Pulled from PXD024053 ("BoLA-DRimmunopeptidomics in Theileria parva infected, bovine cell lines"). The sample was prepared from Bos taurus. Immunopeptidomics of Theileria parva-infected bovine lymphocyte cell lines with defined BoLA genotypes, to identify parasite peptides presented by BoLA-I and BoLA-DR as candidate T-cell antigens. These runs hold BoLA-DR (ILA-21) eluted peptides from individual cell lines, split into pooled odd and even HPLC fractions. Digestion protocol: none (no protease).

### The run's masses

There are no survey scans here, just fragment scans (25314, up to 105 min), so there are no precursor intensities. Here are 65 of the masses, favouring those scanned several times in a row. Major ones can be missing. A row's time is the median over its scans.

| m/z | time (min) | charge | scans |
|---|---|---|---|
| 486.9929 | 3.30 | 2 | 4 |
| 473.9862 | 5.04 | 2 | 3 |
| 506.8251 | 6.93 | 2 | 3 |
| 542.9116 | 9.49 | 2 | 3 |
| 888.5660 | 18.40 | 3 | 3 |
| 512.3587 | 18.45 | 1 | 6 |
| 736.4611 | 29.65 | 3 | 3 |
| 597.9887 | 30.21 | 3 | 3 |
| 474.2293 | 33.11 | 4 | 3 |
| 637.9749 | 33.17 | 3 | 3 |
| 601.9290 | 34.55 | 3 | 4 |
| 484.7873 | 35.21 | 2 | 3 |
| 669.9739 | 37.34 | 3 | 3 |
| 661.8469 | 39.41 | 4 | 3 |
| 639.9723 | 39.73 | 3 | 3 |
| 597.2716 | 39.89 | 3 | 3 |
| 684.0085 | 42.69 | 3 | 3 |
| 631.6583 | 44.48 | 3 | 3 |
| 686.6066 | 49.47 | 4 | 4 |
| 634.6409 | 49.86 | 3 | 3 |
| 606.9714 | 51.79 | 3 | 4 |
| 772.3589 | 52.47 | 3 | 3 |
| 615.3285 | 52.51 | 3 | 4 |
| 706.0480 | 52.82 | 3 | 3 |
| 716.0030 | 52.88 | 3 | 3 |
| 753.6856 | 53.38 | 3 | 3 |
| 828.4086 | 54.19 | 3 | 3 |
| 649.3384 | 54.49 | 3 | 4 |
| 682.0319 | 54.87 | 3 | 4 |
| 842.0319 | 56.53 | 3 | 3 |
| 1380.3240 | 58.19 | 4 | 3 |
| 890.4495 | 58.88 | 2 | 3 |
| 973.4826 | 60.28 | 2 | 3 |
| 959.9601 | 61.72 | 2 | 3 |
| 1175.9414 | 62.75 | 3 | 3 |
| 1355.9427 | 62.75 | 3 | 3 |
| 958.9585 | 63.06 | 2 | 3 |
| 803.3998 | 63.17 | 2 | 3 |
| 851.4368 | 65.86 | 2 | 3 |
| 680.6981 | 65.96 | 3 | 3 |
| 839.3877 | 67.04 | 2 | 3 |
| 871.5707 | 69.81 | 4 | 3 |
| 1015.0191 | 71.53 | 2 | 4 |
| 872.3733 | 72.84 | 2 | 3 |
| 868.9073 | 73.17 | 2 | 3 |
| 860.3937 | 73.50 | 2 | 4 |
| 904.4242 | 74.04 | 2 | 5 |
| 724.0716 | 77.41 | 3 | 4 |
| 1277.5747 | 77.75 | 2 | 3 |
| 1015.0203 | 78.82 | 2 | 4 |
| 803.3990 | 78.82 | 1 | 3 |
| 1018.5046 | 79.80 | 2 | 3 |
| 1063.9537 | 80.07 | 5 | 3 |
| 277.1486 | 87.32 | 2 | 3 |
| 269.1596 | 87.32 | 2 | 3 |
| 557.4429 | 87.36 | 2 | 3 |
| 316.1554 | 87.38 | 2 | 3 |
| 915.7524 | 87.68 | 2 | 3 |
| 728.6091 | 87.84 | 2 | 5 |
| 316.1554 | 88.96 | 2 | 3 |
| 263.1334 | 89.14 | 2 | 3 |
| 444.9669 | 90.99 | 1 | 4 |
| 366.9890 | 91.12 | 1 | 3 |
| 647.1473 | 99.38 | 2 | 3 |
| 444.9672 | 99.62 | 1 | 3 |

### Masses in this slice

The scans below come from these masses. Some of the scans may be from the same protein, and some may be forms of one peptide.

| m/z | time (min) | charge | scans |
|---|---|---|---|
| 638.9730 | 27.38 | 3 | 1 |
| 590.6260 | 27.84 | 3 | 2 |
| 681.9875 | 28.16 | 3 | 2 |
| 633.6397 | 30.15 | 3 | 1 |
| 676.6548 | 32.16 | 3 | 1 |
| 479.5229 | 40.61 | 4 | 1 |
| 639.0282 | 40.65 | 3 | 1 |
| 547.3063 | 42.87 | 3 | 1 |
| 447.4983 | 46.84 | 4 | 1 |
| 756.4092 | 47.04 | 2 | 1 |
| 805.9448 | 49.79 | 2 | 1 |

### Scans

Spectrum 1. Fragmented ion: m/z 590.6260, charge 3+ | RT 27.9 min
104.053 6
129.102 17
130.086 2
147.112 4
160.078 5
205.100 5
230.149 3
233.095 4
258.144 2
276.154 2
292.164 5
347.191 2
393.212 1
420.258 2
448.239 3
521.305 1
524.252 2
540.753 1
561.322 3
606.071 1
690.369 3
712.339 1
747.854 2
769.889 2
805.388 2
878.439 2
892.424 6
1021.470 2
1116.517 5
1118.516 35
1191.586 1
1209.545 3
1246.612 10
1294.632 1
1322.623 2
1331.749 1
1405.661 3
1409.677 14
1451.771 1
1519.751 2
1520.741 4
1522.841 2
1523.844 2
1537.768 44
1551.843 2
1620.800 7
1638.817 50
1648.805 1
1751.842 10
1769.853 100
ID: MTKYKPESDELTAEK
ID confidence: 99%
Peaks accounted for: 104.053 -> imm(M), 129.102 -> y1-H2O, 130.086 -> y1-NH3, 147.112 -> y1, 205.100 -> a2, 230.149 -> internal TK, 233.095 -> b2, 258.144 -> y2-H2O, 276.154 -> y2, 292.164 -> internal KY, 347.191 -> y3, 393.212 -> internal TKY, 420.258 -> internal KYK, 448.239 -> y4, 521.305 -> internal TKYK, 524.252 -> b4, 540.753 -> b9++, 561.322 -> y5, 690.369 -> y6, 712.339 -> b12++, 747.854 -> b13++, 805.388 -> y7, 878.439 -> b7, 892.424 -> y8, 1021.470 -> y9, 1118.516 -> y10, 1209.545 -> b10, 1246.612 -> y11, 1294.632 -> a11, 1322.623 -> b11, 1405.661 -> b12-H2O, 1409.677 -> y12, 1519.751 -> y13-H2O, 1520.741 -> y13-NH3, 1537.768 -> y13, 1620.800 -> y14-H2O, 1638.817 -> y14, 1769.853 -> parent

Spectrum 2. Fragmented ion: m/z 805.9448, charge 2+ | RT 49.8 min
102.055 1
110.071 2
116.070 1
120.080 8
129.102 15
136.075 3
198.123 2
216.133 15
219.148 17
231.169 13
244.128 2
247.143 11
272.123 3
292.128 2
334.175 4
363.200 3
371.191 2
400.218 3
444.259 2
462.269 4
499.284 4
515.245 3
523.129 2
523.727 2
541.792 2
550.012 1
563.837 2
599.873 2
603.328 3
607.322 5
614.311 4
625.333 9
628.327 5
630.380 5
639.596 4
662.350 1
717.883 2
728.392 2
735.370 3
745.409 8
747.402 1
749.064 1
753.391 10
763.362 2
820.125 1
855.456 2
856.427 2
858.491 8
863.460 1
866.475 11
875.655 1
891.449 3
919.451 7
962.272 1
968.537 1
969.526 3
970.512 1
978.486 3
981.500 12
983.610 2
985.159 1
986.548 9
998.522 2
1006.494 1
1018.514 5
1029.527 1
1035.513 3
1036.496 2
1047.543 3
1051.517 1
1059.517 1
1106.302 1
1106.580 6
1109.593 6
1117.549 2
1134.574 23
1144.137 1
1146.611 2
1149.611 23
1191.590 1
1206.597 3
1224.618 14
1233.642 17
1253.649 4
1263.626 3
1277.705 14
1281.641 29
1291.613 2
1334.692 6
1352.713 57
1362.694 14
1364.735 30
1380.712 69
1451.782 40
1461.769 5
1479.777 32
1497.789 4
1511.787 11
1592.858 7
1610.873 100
ID: VFSKYQLDKDGVVL
ID confidence: 99%
Peaks accounted for: 120.080 -> imm(F), 136.075 -> imm(Y), 198.123 -> internal SK-H2O, 216.133 -> internal SK, 219.148 -> a2, 231.169 -> y2, 244.128 -> internal DK, 247.143 -> b2, 272.123 -> internal DGV, 292.128 -> internal YQ, 334.175 -> b3, 363.200 -> internal FSK, 371.191 -> internal DGVV, 400.218 -> internal KDGV, 444.259 -> b4-H2O, 462.269 -> b4, 607.322 -> b5-H2O, 625.333 -> b5, 630.380 -> y6, 745.409 -> y7, 747.402 -> y13-H2O++, 753.391 -> b6, 858.491 -> y8, 866.475 -> b7, 968.537 -> y9-H2O, 969.526 -> y9-NH3, 981.500 -> b8, 986.548 -> y9, 1109.593 -> b9, 1149.611 -> y10, 1224.618 -> b10, 1253.649 -> a11, 1263.626 -> b11-H2O, 1277.705 -> y11, 1281.641 -> b11, 1352.713 -> a12, 1362.694 -> b12-H2O, 1364.735 -> y12, 1380.712 -> b12, 1451.782 -> a13, 1461.769 -> b13-H2O, 1479.777 -> b13, 1610.873 -> parent

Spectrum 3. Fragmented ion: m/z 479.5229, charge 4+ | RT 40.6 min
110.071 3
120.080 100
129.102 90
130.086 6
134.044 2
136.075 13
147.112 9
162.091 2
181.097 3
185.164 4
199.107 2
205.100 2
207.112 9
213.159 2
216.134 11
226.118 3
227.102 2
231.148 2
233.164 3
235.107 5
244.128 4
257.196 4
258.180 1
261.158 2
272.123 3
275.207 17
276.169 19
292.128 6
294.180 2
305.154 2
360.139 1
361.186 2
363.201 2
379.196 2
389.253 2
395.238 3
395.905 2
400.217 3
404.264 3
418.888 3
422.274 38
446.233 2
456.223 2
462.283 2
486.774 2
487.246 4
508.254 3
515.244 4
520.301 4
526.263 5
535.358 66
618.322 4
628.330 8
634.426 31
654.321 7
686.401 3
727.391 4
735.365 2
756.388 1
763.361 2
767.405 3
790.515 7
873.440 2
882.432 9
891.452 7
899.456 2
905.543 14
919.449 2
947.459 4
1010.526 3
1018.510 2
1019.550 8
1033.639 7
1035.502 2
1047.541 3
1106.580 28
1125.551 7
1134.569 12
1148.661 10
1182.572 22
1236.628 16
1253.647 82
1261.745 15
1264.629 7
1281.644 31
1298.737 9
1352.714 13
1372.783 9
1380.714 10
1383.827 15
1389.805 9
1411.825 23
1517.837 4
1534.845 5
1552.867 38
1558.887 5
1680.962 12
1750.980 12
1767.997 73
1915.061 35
ID: FSKYQLDKDGVVLFKK
ID confidence: 99%
Peaks accounted for: 120.080 -> imm(F), 129.102 -> y1-H2O, 130.086 -> y1-NH3, 136.075 -> imm(Y), 147.112 -> y1, 185.164 -> internal VL-CO, 207.112 -> a2, 213.159 -> internal VL, 216.134 -> internal SK, 233.164 -> internal LF-CO, 235.107 -> b2, 244.128 -> internal DK, 257.196 -> y2-H2O, 258.180 -> y2-NH3, 261.158 -> internal LF, 272.123 -> internal DGV, 275.207 -> y2, 276.169 -> internal FK, 292.128 -> internal YQ, 361.186 -> internal SKY-H2O, 363.201 -> b3, 379.196 -> internal SKY, 389.253 -> internal LFK, 400.217 -> internal KDGV, 404.264 -> y3-H2O, 422.274 -> y3, 508.254 -> b4-H2O, 526.263 -> b4, 535.358 -> y4, 634.426 -> y5, 654.321 -> b5, 686.401 -> y12-H2O++, 767.405 -> b6, 790.515 -> y7, 882.432 -> b7, 905.543 -> y8, 1010.526 -> b8, 1033.639 -> y9, 1125.551 -> b9, 1148.661 -> y10, 1182.572 -> b10, 1253.647 -> a11, 1261.745 -> y11, 1281.644 -> b11, 1352.714 -> a12, 1372.783 -> y12-NH3, 1380.714 -> b12, 1389.805 -> y12, 1534.845 -> y13-H2O, 1552.867 -> y13, 1680.962 -> y14, 1767.997 -> y15, 1915.061 -> parent

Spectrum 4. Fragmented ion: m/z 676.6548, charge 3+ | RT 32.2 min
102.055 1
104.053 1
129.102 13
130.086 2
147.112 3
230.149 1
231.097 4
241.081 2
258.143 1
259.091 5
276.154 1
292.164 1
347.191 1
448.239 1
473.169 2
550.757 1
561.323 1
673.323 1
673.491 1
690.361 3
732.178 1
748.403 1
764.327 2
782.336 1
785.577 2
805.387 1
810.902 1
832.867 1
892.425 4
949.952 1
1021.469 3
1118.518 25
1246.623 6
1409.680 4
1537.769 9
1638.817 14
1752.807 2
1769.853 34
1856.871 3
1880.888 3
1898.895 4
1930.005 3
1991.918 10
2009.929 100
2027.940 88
Against scan 1, the neutral mass is about 258.09 Da heavier. Recurring here: scan 1's y7, y8, y9, y10, y11, y12, y13 and y14. Shifted by that mass: that scan's b4 to 782.336 (b6 here).
ID: EEMTKYKPESDELTAEK
ID confidence: 99%
Peaks accounted for: 102.055 -> a1, 104.053 -> imm(M), 129.102 -> y1-H2O, 130.086 -> y1-NH3, 147.112 -> y1, 231.097 -> a2, 241.081 -> b2-H2O, 258.143 -> y2-H2O, 259.091 -> b2, 276.154 -> y2, 347.191 -> y3, 448.239 -> y4, 473.169 -> b4-H2O, 550.757 -> y10-H2O++, 561.323 -> y5, 690.361 -> y6, 764.327 -> b6-H2O, 782.336 -> b6, 805.387 -> y7, 810.902 -> y14-H2O++, 832.867 -> b14-NH3++, 892.425 -> y8, 949.952 -> y16++, 1021.469 -> y9, 1118.518 -> y10, 1246.623 -> y11, 1409.680 -> y12, 1537.769 -> y13, 1638.817 -> y14, 1752.807 -> b15, 1769.853 -> y15, 1880.888 -> y16-H2O, 1898.895 -> y16, 2027.940 -> parent

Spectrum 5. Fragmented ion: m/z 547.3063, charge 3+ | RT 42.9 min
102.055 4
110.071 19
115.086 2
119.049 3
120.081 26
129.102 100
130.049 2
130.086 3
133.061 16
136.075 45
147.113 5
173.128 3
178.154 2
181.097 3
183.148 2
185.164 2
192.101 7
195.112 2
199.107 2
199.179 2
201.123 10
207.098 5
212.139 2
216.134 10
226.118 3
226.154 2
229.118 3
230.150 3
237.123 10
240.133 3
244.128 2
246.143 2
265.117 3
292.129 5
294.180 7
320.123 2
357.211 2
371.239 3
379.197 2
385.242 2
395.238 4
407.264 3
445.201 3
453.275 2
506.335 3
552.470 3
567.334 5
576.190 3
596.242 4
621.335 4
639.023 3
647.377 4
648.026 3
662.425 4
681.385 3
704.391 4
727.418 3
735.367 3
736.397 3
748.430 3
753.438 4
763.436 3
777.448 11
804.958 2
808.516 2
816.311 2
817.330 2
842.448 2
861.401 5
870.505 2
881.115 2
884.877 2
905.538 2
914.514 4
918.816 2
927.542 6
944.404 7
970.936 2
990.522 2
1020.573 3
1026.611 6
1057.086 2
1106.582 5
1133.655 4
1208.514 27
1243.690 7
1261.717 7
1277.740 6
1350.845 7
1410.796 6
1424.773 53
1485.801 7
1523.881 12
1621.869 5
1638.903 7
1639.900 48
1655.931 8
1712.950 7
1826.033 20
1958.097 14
ID: SKYQLDKDGVVLFK
ID confidence: 99%
Peaks accounted for: 120.081 -> imm(F), 129.102 -> y1-H2O, 130.086 -> y1-NH3, 136.075 -> imm(Y), 147.113 -> y1, 181.097 -> b3-H2O++, 199.107 -> b2-NH3, 216.134 -> b2, 294.180 -> y2, 357.211 -> internal LDK, 379.197 -> b3, 407.264 -> y3, 453.275 -> y8++, 506.335 -> y4, 567.334 -> y10++, 662.425 -> y6, 735.367 -> b6, 777.448 -> y7, 905.538 -> y8, 1020.573 -> y9, 1133.655 -> y10, 1243.690 -> y11-H2O, 1261.717 -> y11, 1424.773 -> y12, 1639.900 -> parent

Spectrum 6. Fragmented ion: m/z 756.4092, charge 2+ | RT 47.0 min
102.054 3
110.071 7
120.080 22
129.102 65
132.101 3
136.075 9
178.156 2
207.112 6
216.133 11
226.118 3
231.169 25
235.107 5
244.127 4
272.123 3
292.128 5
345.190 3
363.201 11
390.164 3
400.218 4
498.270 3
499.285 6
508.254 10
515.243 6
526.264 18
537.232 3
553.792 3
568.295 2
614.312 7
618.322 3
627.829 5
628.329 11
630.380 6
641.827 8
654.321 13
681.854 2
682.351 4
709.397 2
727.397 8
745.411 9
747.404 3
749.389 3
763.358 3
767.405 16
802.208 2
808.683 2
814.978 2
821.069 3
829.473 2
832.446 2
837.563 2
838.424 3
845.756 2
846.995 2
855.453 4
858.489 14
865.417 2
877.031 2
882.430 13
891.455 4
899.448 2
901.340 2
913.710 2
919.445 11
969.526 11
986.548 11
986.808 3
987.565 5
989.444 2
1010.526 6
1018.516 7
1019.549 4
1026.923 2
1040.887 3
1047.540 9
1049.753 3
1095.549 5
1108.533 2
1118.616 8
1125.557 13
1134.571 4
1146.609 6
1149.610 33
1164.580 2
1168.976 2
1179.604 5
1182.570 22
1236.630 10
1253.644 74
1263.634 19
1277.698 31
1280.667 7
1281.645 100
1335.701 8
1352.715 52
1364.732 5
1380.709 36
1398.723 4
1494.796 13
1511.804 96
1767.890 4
Compared with scan 2, the neutral mass is about 99.07 Da lighter. The peaks in common include that scan's y2, y6, y7, y8, y9, y10, y11 and y12. Shifted by that mass: that scan's b3 to 235.107 (b2 here), b4 to 363.201 (b3 here), b5 to 526.264 (b4 here), b6 to 654.321 (b5 here), b7 to 767.405 (b6 here).
ID: FSKYQLDKDGVVL
ID confidence: 99%
Peaks accounted for: 120.080 -> imm(F), 132.101 -> y1, 136.075 -> imm(Y), 207.112 -> a2, 216.133 -> internal SK, 231.169 -> y2, 235.107 -> b2, 244.127 -> internal DK, 272.123 -> internal DGV, 292.128 -> internal YQ, 345.190 -> b3-H2O, 363.201 -> b3, 400.218 -> internal KDGV, 498.270 -> a4, 508.254 -> b4-H2O, 526.264 -> b4, 630.380 -> y6, 654.321 -> b5, 681.854 -> b12-H2O++, 682.351 -> b12-NH3++, 727.397 -> y7-H2O, 745.411 -> y7, 747.404 -> parent-H2O++, 749.389 -> b6-H2O, 767.405 -> b6, 858.489 -> y8, 882.430 -> b7, 969.526 -> y9-NH3, 986.548 -> y9, 1010.526 -> b8, 1108.533 -> b9-NH3, 1125.557 -> b9, 1149.610 -> y10, 1182.570 -> b10, 1253.644 -> a11, 1263.634 -> b11-H2O, 1277.698 -> y11, 1281.645 -> b11, 1352.715 -> a12, 1364.732 -> y12, 1380.709 -> b12, 1511.804 -> parent

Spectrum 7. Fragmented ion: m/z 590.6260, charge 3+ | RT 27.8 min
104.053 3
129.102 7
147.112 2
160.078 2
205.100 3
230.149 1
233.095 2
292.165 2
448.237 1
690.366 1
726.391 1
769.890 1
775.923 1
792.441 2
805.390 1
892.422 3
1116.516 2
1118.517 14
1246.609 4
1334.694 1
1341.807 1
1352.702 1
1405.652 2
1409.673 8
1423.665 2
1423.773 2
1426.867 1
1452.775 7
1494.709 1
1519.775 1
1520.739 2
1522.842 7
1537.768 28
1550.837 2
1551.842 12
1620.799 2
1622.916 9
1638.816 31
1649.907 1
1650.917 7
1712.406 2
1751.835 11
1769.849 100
Same precursor as scan 1 and at about the same time. Recurring here: scan 1's y6, y7, y8, y10, y11, y12, y13 and y14.
ID: MTKYKPESDELTAEK
ID confidence: 99%
Peaks accounted for: 104.053 -> imm(M), 129.102 -> y1-H2O, 147.112 -> y1, 205.100 -> a2, 233.095 -> b2, 448.237 -> y4, 690.366 -> y6, 805.390 -> y7, 892.422 -> y8, 1118.517 -> y10, 1246.609 -> y11, 1405.652 -> b12-H2O, 1409.673 -> y12, 1423.665 -> b12, 1494.709 -> b13, 1520.739 -> y13-NH3, 1537.768 -> y13, 1620.799 -> y14-H2O, 1638.816 -> y14, 1769.849 -> parent
Probably co-isolated: ERLKHQPDGKYVVVT/3 at m/z 590.33, with 792.441 -> b6, 1352.702 -> b11, 1550.837 -> b13, 1649.907 -> b14

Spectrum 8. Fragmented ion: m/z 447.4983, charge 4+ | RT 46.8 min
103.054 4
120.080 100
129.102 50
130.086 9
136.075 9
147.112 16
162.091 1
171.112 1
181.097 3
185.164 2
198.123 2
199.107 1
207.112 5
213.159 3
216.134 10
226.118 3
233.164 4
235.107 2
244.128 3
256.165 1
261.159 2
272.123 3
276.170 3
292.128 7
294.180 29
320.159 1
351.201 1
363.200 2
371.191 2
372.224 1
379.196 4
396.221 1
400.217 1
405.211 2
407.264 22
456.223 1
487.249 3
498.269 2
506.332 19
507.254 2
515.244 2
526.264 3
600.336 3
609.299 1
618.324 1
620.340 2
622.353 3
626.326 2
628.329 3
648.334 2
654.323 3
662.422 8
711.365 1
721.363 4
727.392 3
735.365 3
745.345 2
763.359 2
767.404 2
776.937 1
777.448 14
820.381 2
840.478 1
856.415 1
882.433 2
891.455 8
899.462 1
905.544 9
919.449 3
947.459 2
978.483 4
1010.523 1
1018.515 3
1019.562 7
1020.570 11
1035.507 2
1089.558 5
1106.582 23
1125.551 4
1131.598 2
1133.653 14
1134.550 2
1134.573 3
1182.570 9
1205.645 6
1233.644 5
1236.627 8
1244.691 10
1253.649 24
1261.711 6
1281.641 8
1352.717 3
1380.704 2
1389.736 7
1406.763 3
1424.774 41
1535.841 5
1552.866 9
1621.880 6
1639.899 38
Against scan 3, this peptide measures about 128.10 Da lighter. Recurring here: scan 3's b6, b7, b8, b9, b10, b11, b12 and y1. Shifted by that mass: that scan's y3 to 294.180 (y2 here), y4 to 407.264 (y3 here), y5 to 506.332 (y4 here), y7 to 662.422 (y6 here), y8 to 777.448 (y7 here).
ID: FSKYQLDKDGVVLFK
ID confidence: 99%
Peaks accounted for: 120.080 -> imm(F), 129.102 -> y1-H2O, 130.086 -> y1-NH3, 136.075 -> imm(Y), 147.112 -> y1, 185.164 -> internal VL-CO, 198.123 -> internal SK-H2O, 207.112 -> a2, 213.159 -> internal VL, 216.134 -> internal SK, 233.164 -> internal LF-CO, 235.107 -> b2, 244.128 -> internal DK, 256.165 -> internal GVV, 261.159 -> internal LF, 272.123 -> internal DGV, 276.170 -> y2-H2O, 292.128 -> internal YQ, 294.180 -> y2, 363.200 -> b3, 371.191 -> internal DGVV, 379.196 -> internal SKY, 400.217 -> internal KDGV, 405.211 -> internal YQL, 407.264 -> y3, 498.269 -> a4, 506.332 -> y4, 507.254 -> internal SKYQ, 526.264 -> b4, 622.353 -> y11-H2O++, 626.326 -> a5, 654.323 -> b5, 662.422 -> y6, 767.404 -> b6, 776.937 -> y13++, 777.448 -> y7, 882.433 -> b7, 905.544 -> y8, 1010.523 -> b8, 1020.570 -> y9, 1125.551 -> b9, 1133.653 -> y10, 1182.570 -> b10, 1244.691 -> y11-NH3, 1253.649 -> a11, 1261.711 -> y11, 1281.641 -> b11, 1352.717 -> a12, 1380.704 -> b12, 1406.763 -> y12-H2O, 1424.774 -> y12, 1535.841 -> y13-NH3, 1552.866 -> y13, 1621.880 -> y14-H2O, 1639.899 -> y14

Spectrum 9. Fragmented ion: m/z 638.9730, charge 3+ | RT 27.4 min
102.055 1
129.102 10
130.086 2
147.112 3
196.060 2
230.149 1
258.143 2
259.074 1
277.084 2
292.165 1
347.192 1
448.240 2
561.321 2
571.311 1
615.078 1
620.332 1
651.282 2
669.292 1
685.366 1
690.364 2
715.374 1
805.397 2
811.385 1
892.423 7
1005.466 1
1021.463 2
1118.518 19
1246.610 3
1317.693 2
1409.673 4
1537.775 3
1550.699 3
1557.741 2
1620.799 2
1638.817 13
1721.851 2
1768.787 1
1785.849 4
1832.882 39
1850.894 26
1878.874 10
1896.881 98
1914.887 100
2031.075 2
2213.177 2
Against scan 4, the neutral mass is about 113.05 Da lighter. The peaks in common include scan 4's y7, y8, y9, y10, y11, y12, y13 and y14. Moved by the same mass: that scan's b6 to 669.292 (b5 here), y16 to 1785.849 (y15 here).
ID: EM[+15.9949]TKYKPESDELTAEK
ID confidence: 99%
Peaks accounted for: 102.055 -> a1, 129.102 -> y1-H2O, 130.086 -> y1-NH3, 147.112 -> y1, 258.143 -> y2-H2O, 259.074 -> b2-H2O, 277.084 -> b2, 347.192 -> y3, 448.240 -> y4, 561.321 -> y5, 651.282 -> b5-H2O, 669.292 -> b5, 690.364 -> y6, 805.397 -> y7, 892.423 -> y8, 1005.466 -> b8-H2O, 1021.463 -> y9, 1118.518 -> y10, 1246.610 -> y11, 1409.673 -> y12, 1537.775 -> y13, 1550.699 -> b13-H2O, 1620.799 -> y14-H2O, 1638.817 -> y14, 1721.851 -> y15-CH4SO, 1768.787 -> b15, 1785.849 -> y15, 1914.887 -> parent

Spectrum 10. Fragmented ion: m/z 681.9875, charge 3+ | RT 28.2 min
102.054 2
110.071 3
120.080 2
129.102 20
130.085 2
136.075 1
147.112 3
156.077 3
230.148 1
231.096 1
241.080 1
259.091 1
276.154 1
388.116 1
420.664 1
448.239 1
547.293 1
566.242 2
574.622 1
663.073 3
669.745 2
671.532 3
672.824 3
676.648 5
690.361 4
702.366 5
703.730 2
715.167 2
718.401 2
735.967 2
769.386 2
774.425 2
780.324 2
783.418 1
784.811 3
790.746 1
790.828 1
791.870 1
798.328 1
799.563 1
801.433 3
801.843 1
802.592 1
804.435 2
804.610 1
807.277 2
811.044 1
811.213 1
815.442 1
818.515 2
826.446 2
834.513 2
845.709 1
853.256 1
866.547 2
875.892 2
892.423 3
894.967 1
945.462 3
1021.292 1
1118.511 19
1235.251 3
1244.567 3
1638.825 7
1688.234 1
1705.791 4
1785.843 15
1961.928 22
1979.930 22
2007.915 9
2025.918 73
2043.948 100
Compared with scan 4, the neutral mass is about 16.00 Da heavier. Recurring here: scan 4's b2, y1, y2, y4, y6, y8, y10 and y14. Shifted by that mass: scan 4's b6 to 798.328, y15 to 1785.843.
ID: EEM[+15.9949]TKYKPESDELTAEK
ID confidence: 99%
Peaks accounted for: 102.054 -> a1, 129.102 -> y1-H2O, 130.085 -> y1-NH3, 136.075 -> imm(Y), 147.112 -> y1, 231.096 -> a2, 241.080 -> b2-H2O, 259.091 -> b2, 276.154 -> y2, 388.116 -> b3-H2O, 448.239 -> y4, 690.361 -> y6, 769.386 -> y13++, 780.324 -> b6-H2O, 798.328 -> b6, 875.892 -> b15-H2O++, 892.423 -> y8, 1118.511 -> y10, 1638.825 -> y14, 1785.843 -> y15

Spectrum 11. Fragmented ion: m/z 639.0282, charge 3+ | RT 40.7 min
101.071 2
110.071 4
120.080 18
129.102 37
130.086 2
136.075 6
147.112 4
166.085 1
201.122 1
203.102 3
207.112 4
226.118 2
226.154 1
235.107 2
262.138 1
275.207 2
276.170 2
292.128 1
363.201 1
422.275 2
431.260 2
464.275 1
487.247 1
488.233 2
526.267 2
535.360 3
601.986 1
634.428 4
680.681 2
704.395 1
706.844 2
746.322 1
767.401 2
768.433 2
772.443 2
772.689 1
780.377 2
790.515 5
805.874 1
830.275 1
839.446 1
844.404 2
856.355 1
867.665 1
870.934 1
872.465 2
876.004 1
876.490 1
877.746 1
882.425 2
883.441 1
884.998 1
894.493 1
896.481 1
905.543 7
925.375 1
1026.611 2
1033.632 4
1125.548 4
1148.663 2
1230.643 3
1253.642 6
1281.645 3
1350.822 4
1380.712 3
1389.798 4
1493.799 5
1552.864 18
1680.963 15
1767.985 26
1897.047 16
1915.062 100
Same neutral mass as scan 3, in a different charge state and at about the same time. The peaks in common include that scan's y7, y8, y9, y10, y12, y13, y14 and y15.
ID: FSKYQLDKDGVVLFKK
ID confidence: 99%
Peaks accounted for: 101.071 -> imm(Q), 120.080 -> imm(F), 129.102 -> y1-H2O, 130.086 -> y1-NH3, 136.075 -> imm(Y), 147.112 -> y1, 207.112 -> a2, 235.107 -> b2, 275.207 -> y2, 276.170 -> internal FK, 292.128 -> internal YQ, 363.201 -> b3, 422.275 -> y3, 526.267 -> b4, 535.360 -> y4, 634.428 -> y5, 767.401 -> b6, 768.433 -> y13-NH3++, 790.515 -> y7, 882.425 -> b7, 905.543 -> y8, 1033.632 -> y9, 1125.548 -> b9, 1148.663 -> y10, 1253.642 -> a11, 1281.645 -> b11, 1380.712 -> b12, 1389.798 -> y12, 1493.799 -> b13, 1552.864 -> y13, 1680.963 -> y14, 1767.985 -> y15, 1915.062 -> parent

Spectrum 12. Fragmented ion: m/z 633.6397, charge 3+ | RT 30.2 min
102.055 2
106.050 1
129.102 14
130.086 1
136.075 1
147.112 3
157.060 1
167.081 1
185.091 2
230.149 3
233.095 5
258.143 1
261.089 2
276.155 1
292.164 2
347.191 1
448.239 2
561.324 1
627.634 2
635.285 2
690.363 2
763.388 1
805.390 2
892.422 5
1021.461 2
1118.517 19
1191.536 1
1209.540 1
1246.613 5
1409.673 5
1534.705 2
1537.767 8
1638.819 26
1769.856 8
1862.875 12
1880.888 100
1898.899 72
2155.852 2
Against scan 9, this peptide measures about 16.00 Da lighter. Recurring here: scan 9's y7, y8, y9, y10, y11, y12, y13 and y14. Moved by the same mass: scan 9's b2 to 261.089, y15 to 1769.856.
ID: EMTKYKPESDELTAEK
ID confidence: 99%
Peaks accounted for: 102.055 -> a1, 129.102 -> y1-H2O, 130.086 -> y1-NH3, 136.075 -> imm(Y), 147.112 -> y1, 233.095 -> a2, 258.143 -> y2-H2O, 261.089 -> b2, 276.155 -> y2, 347.191 -> y3, 448.239 -> y4, 561.324 -> y5, 627.634 -> parent-H2O+++, 635.285 -> b5-H2O, 690.363 -> y6, 805.390 -> y7, 892.422 -> y8, 1021.461 -> y9, 1118.517 -> y10, 1191.536 -> b10-H2O, 1209.540 -> b10, 1246.613 -> y11, 1409.673 -> y12, 1534.705 -> b13-H2O, 1537.767 -> y13, 1638.819 -> y14, 1769.856 -> y15, 1898.899 -> parent

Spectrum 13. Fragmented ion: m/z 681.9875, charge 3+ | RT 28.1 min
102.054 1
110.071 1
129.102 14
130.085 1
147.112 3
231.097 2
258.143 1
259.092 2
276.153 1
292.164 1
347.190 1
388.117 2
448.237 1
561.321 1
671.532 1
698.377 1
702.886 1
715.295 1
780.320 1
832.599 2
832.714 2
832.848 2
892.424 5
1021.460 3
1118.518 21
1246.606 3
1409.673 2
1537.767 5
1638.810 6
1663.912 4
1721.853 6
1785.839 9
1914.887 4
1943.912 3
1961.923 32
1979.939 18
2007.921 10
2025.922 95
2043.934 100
Same precursor as scan 10 and at about the same time. The peaks in common include that scan's b2, y1, y2, y4, y8, y10, y14 and y15.
ID: EEM[+15.9949]TKYKPESDELTAEK
ID confidence: 99%
Peaks accounted for: 102.054 -> a1, 129.102 -> y1-H2O, 130.085 -> y1-NH3, 147.112 -> y1, 231.097 -> a2, 258.143 -> y2-H2O, 259.092 -> b2, 276.153 -> y2, 347.190 -> y3, 388.117 -> b3-H2O, 448.237 -> y4, 561.321 -> y5, 780.320 -> b6-H2O, 892.424 -> y8, 1021.460 -> y9, 1118.518 -> y10, 1246.606 -> y11, 1409.673 -> y12, 1537.767 -> y13, 1638.810 -> y14, 1721.853 -> y15-CH4SO, 1785.839 -> y15, 1914.887 -> y16, 2043.934 -> parent

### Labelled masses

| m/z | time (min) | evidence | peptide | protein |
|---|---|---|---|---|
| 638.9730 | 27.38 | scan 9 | EM[+15.9949]TKYKPESDELTAEK | P4HB |
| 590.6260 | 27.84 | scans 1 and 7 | MTKYKPESDELTAEK | P4HB |
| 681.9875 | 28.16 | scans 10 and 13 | EEM[+15.9949]TKYKPESDELTAEK | P4HB |
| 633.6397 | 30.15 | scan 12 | EMTKYKPESDELTAEK | P4HB |
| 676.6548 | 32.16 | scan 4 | EEMTKYKPESDELTAEK | P4HB |
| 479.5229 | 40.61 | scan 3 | FSKYQLDKDGVVLFKK | P4HB |
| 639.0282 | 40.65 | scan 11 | FSKYQLDKDGVVLFKK | P4HB |
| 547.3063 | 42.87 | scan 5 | SKYQLDKDGVVLFK | P4HB |
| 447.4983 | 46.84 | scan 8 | FSKYQLDKDGVVLFK | P4HB |
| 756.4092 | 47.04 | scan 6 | FSKYQLDKDGVVL | P4HB |
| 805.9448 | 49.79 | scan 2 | VFSKYQLDKDGVVL | P4HB |

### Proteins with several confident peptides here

- Scans 1, 2, 3, 4, 5, 6, 7, 8, 9, 10, 11, 12 and 13: 8 peptides of Protein disulfide-isomerase (P4HB, P05307). These scans cover residues 194-210 and 324-340 of its 510 residues.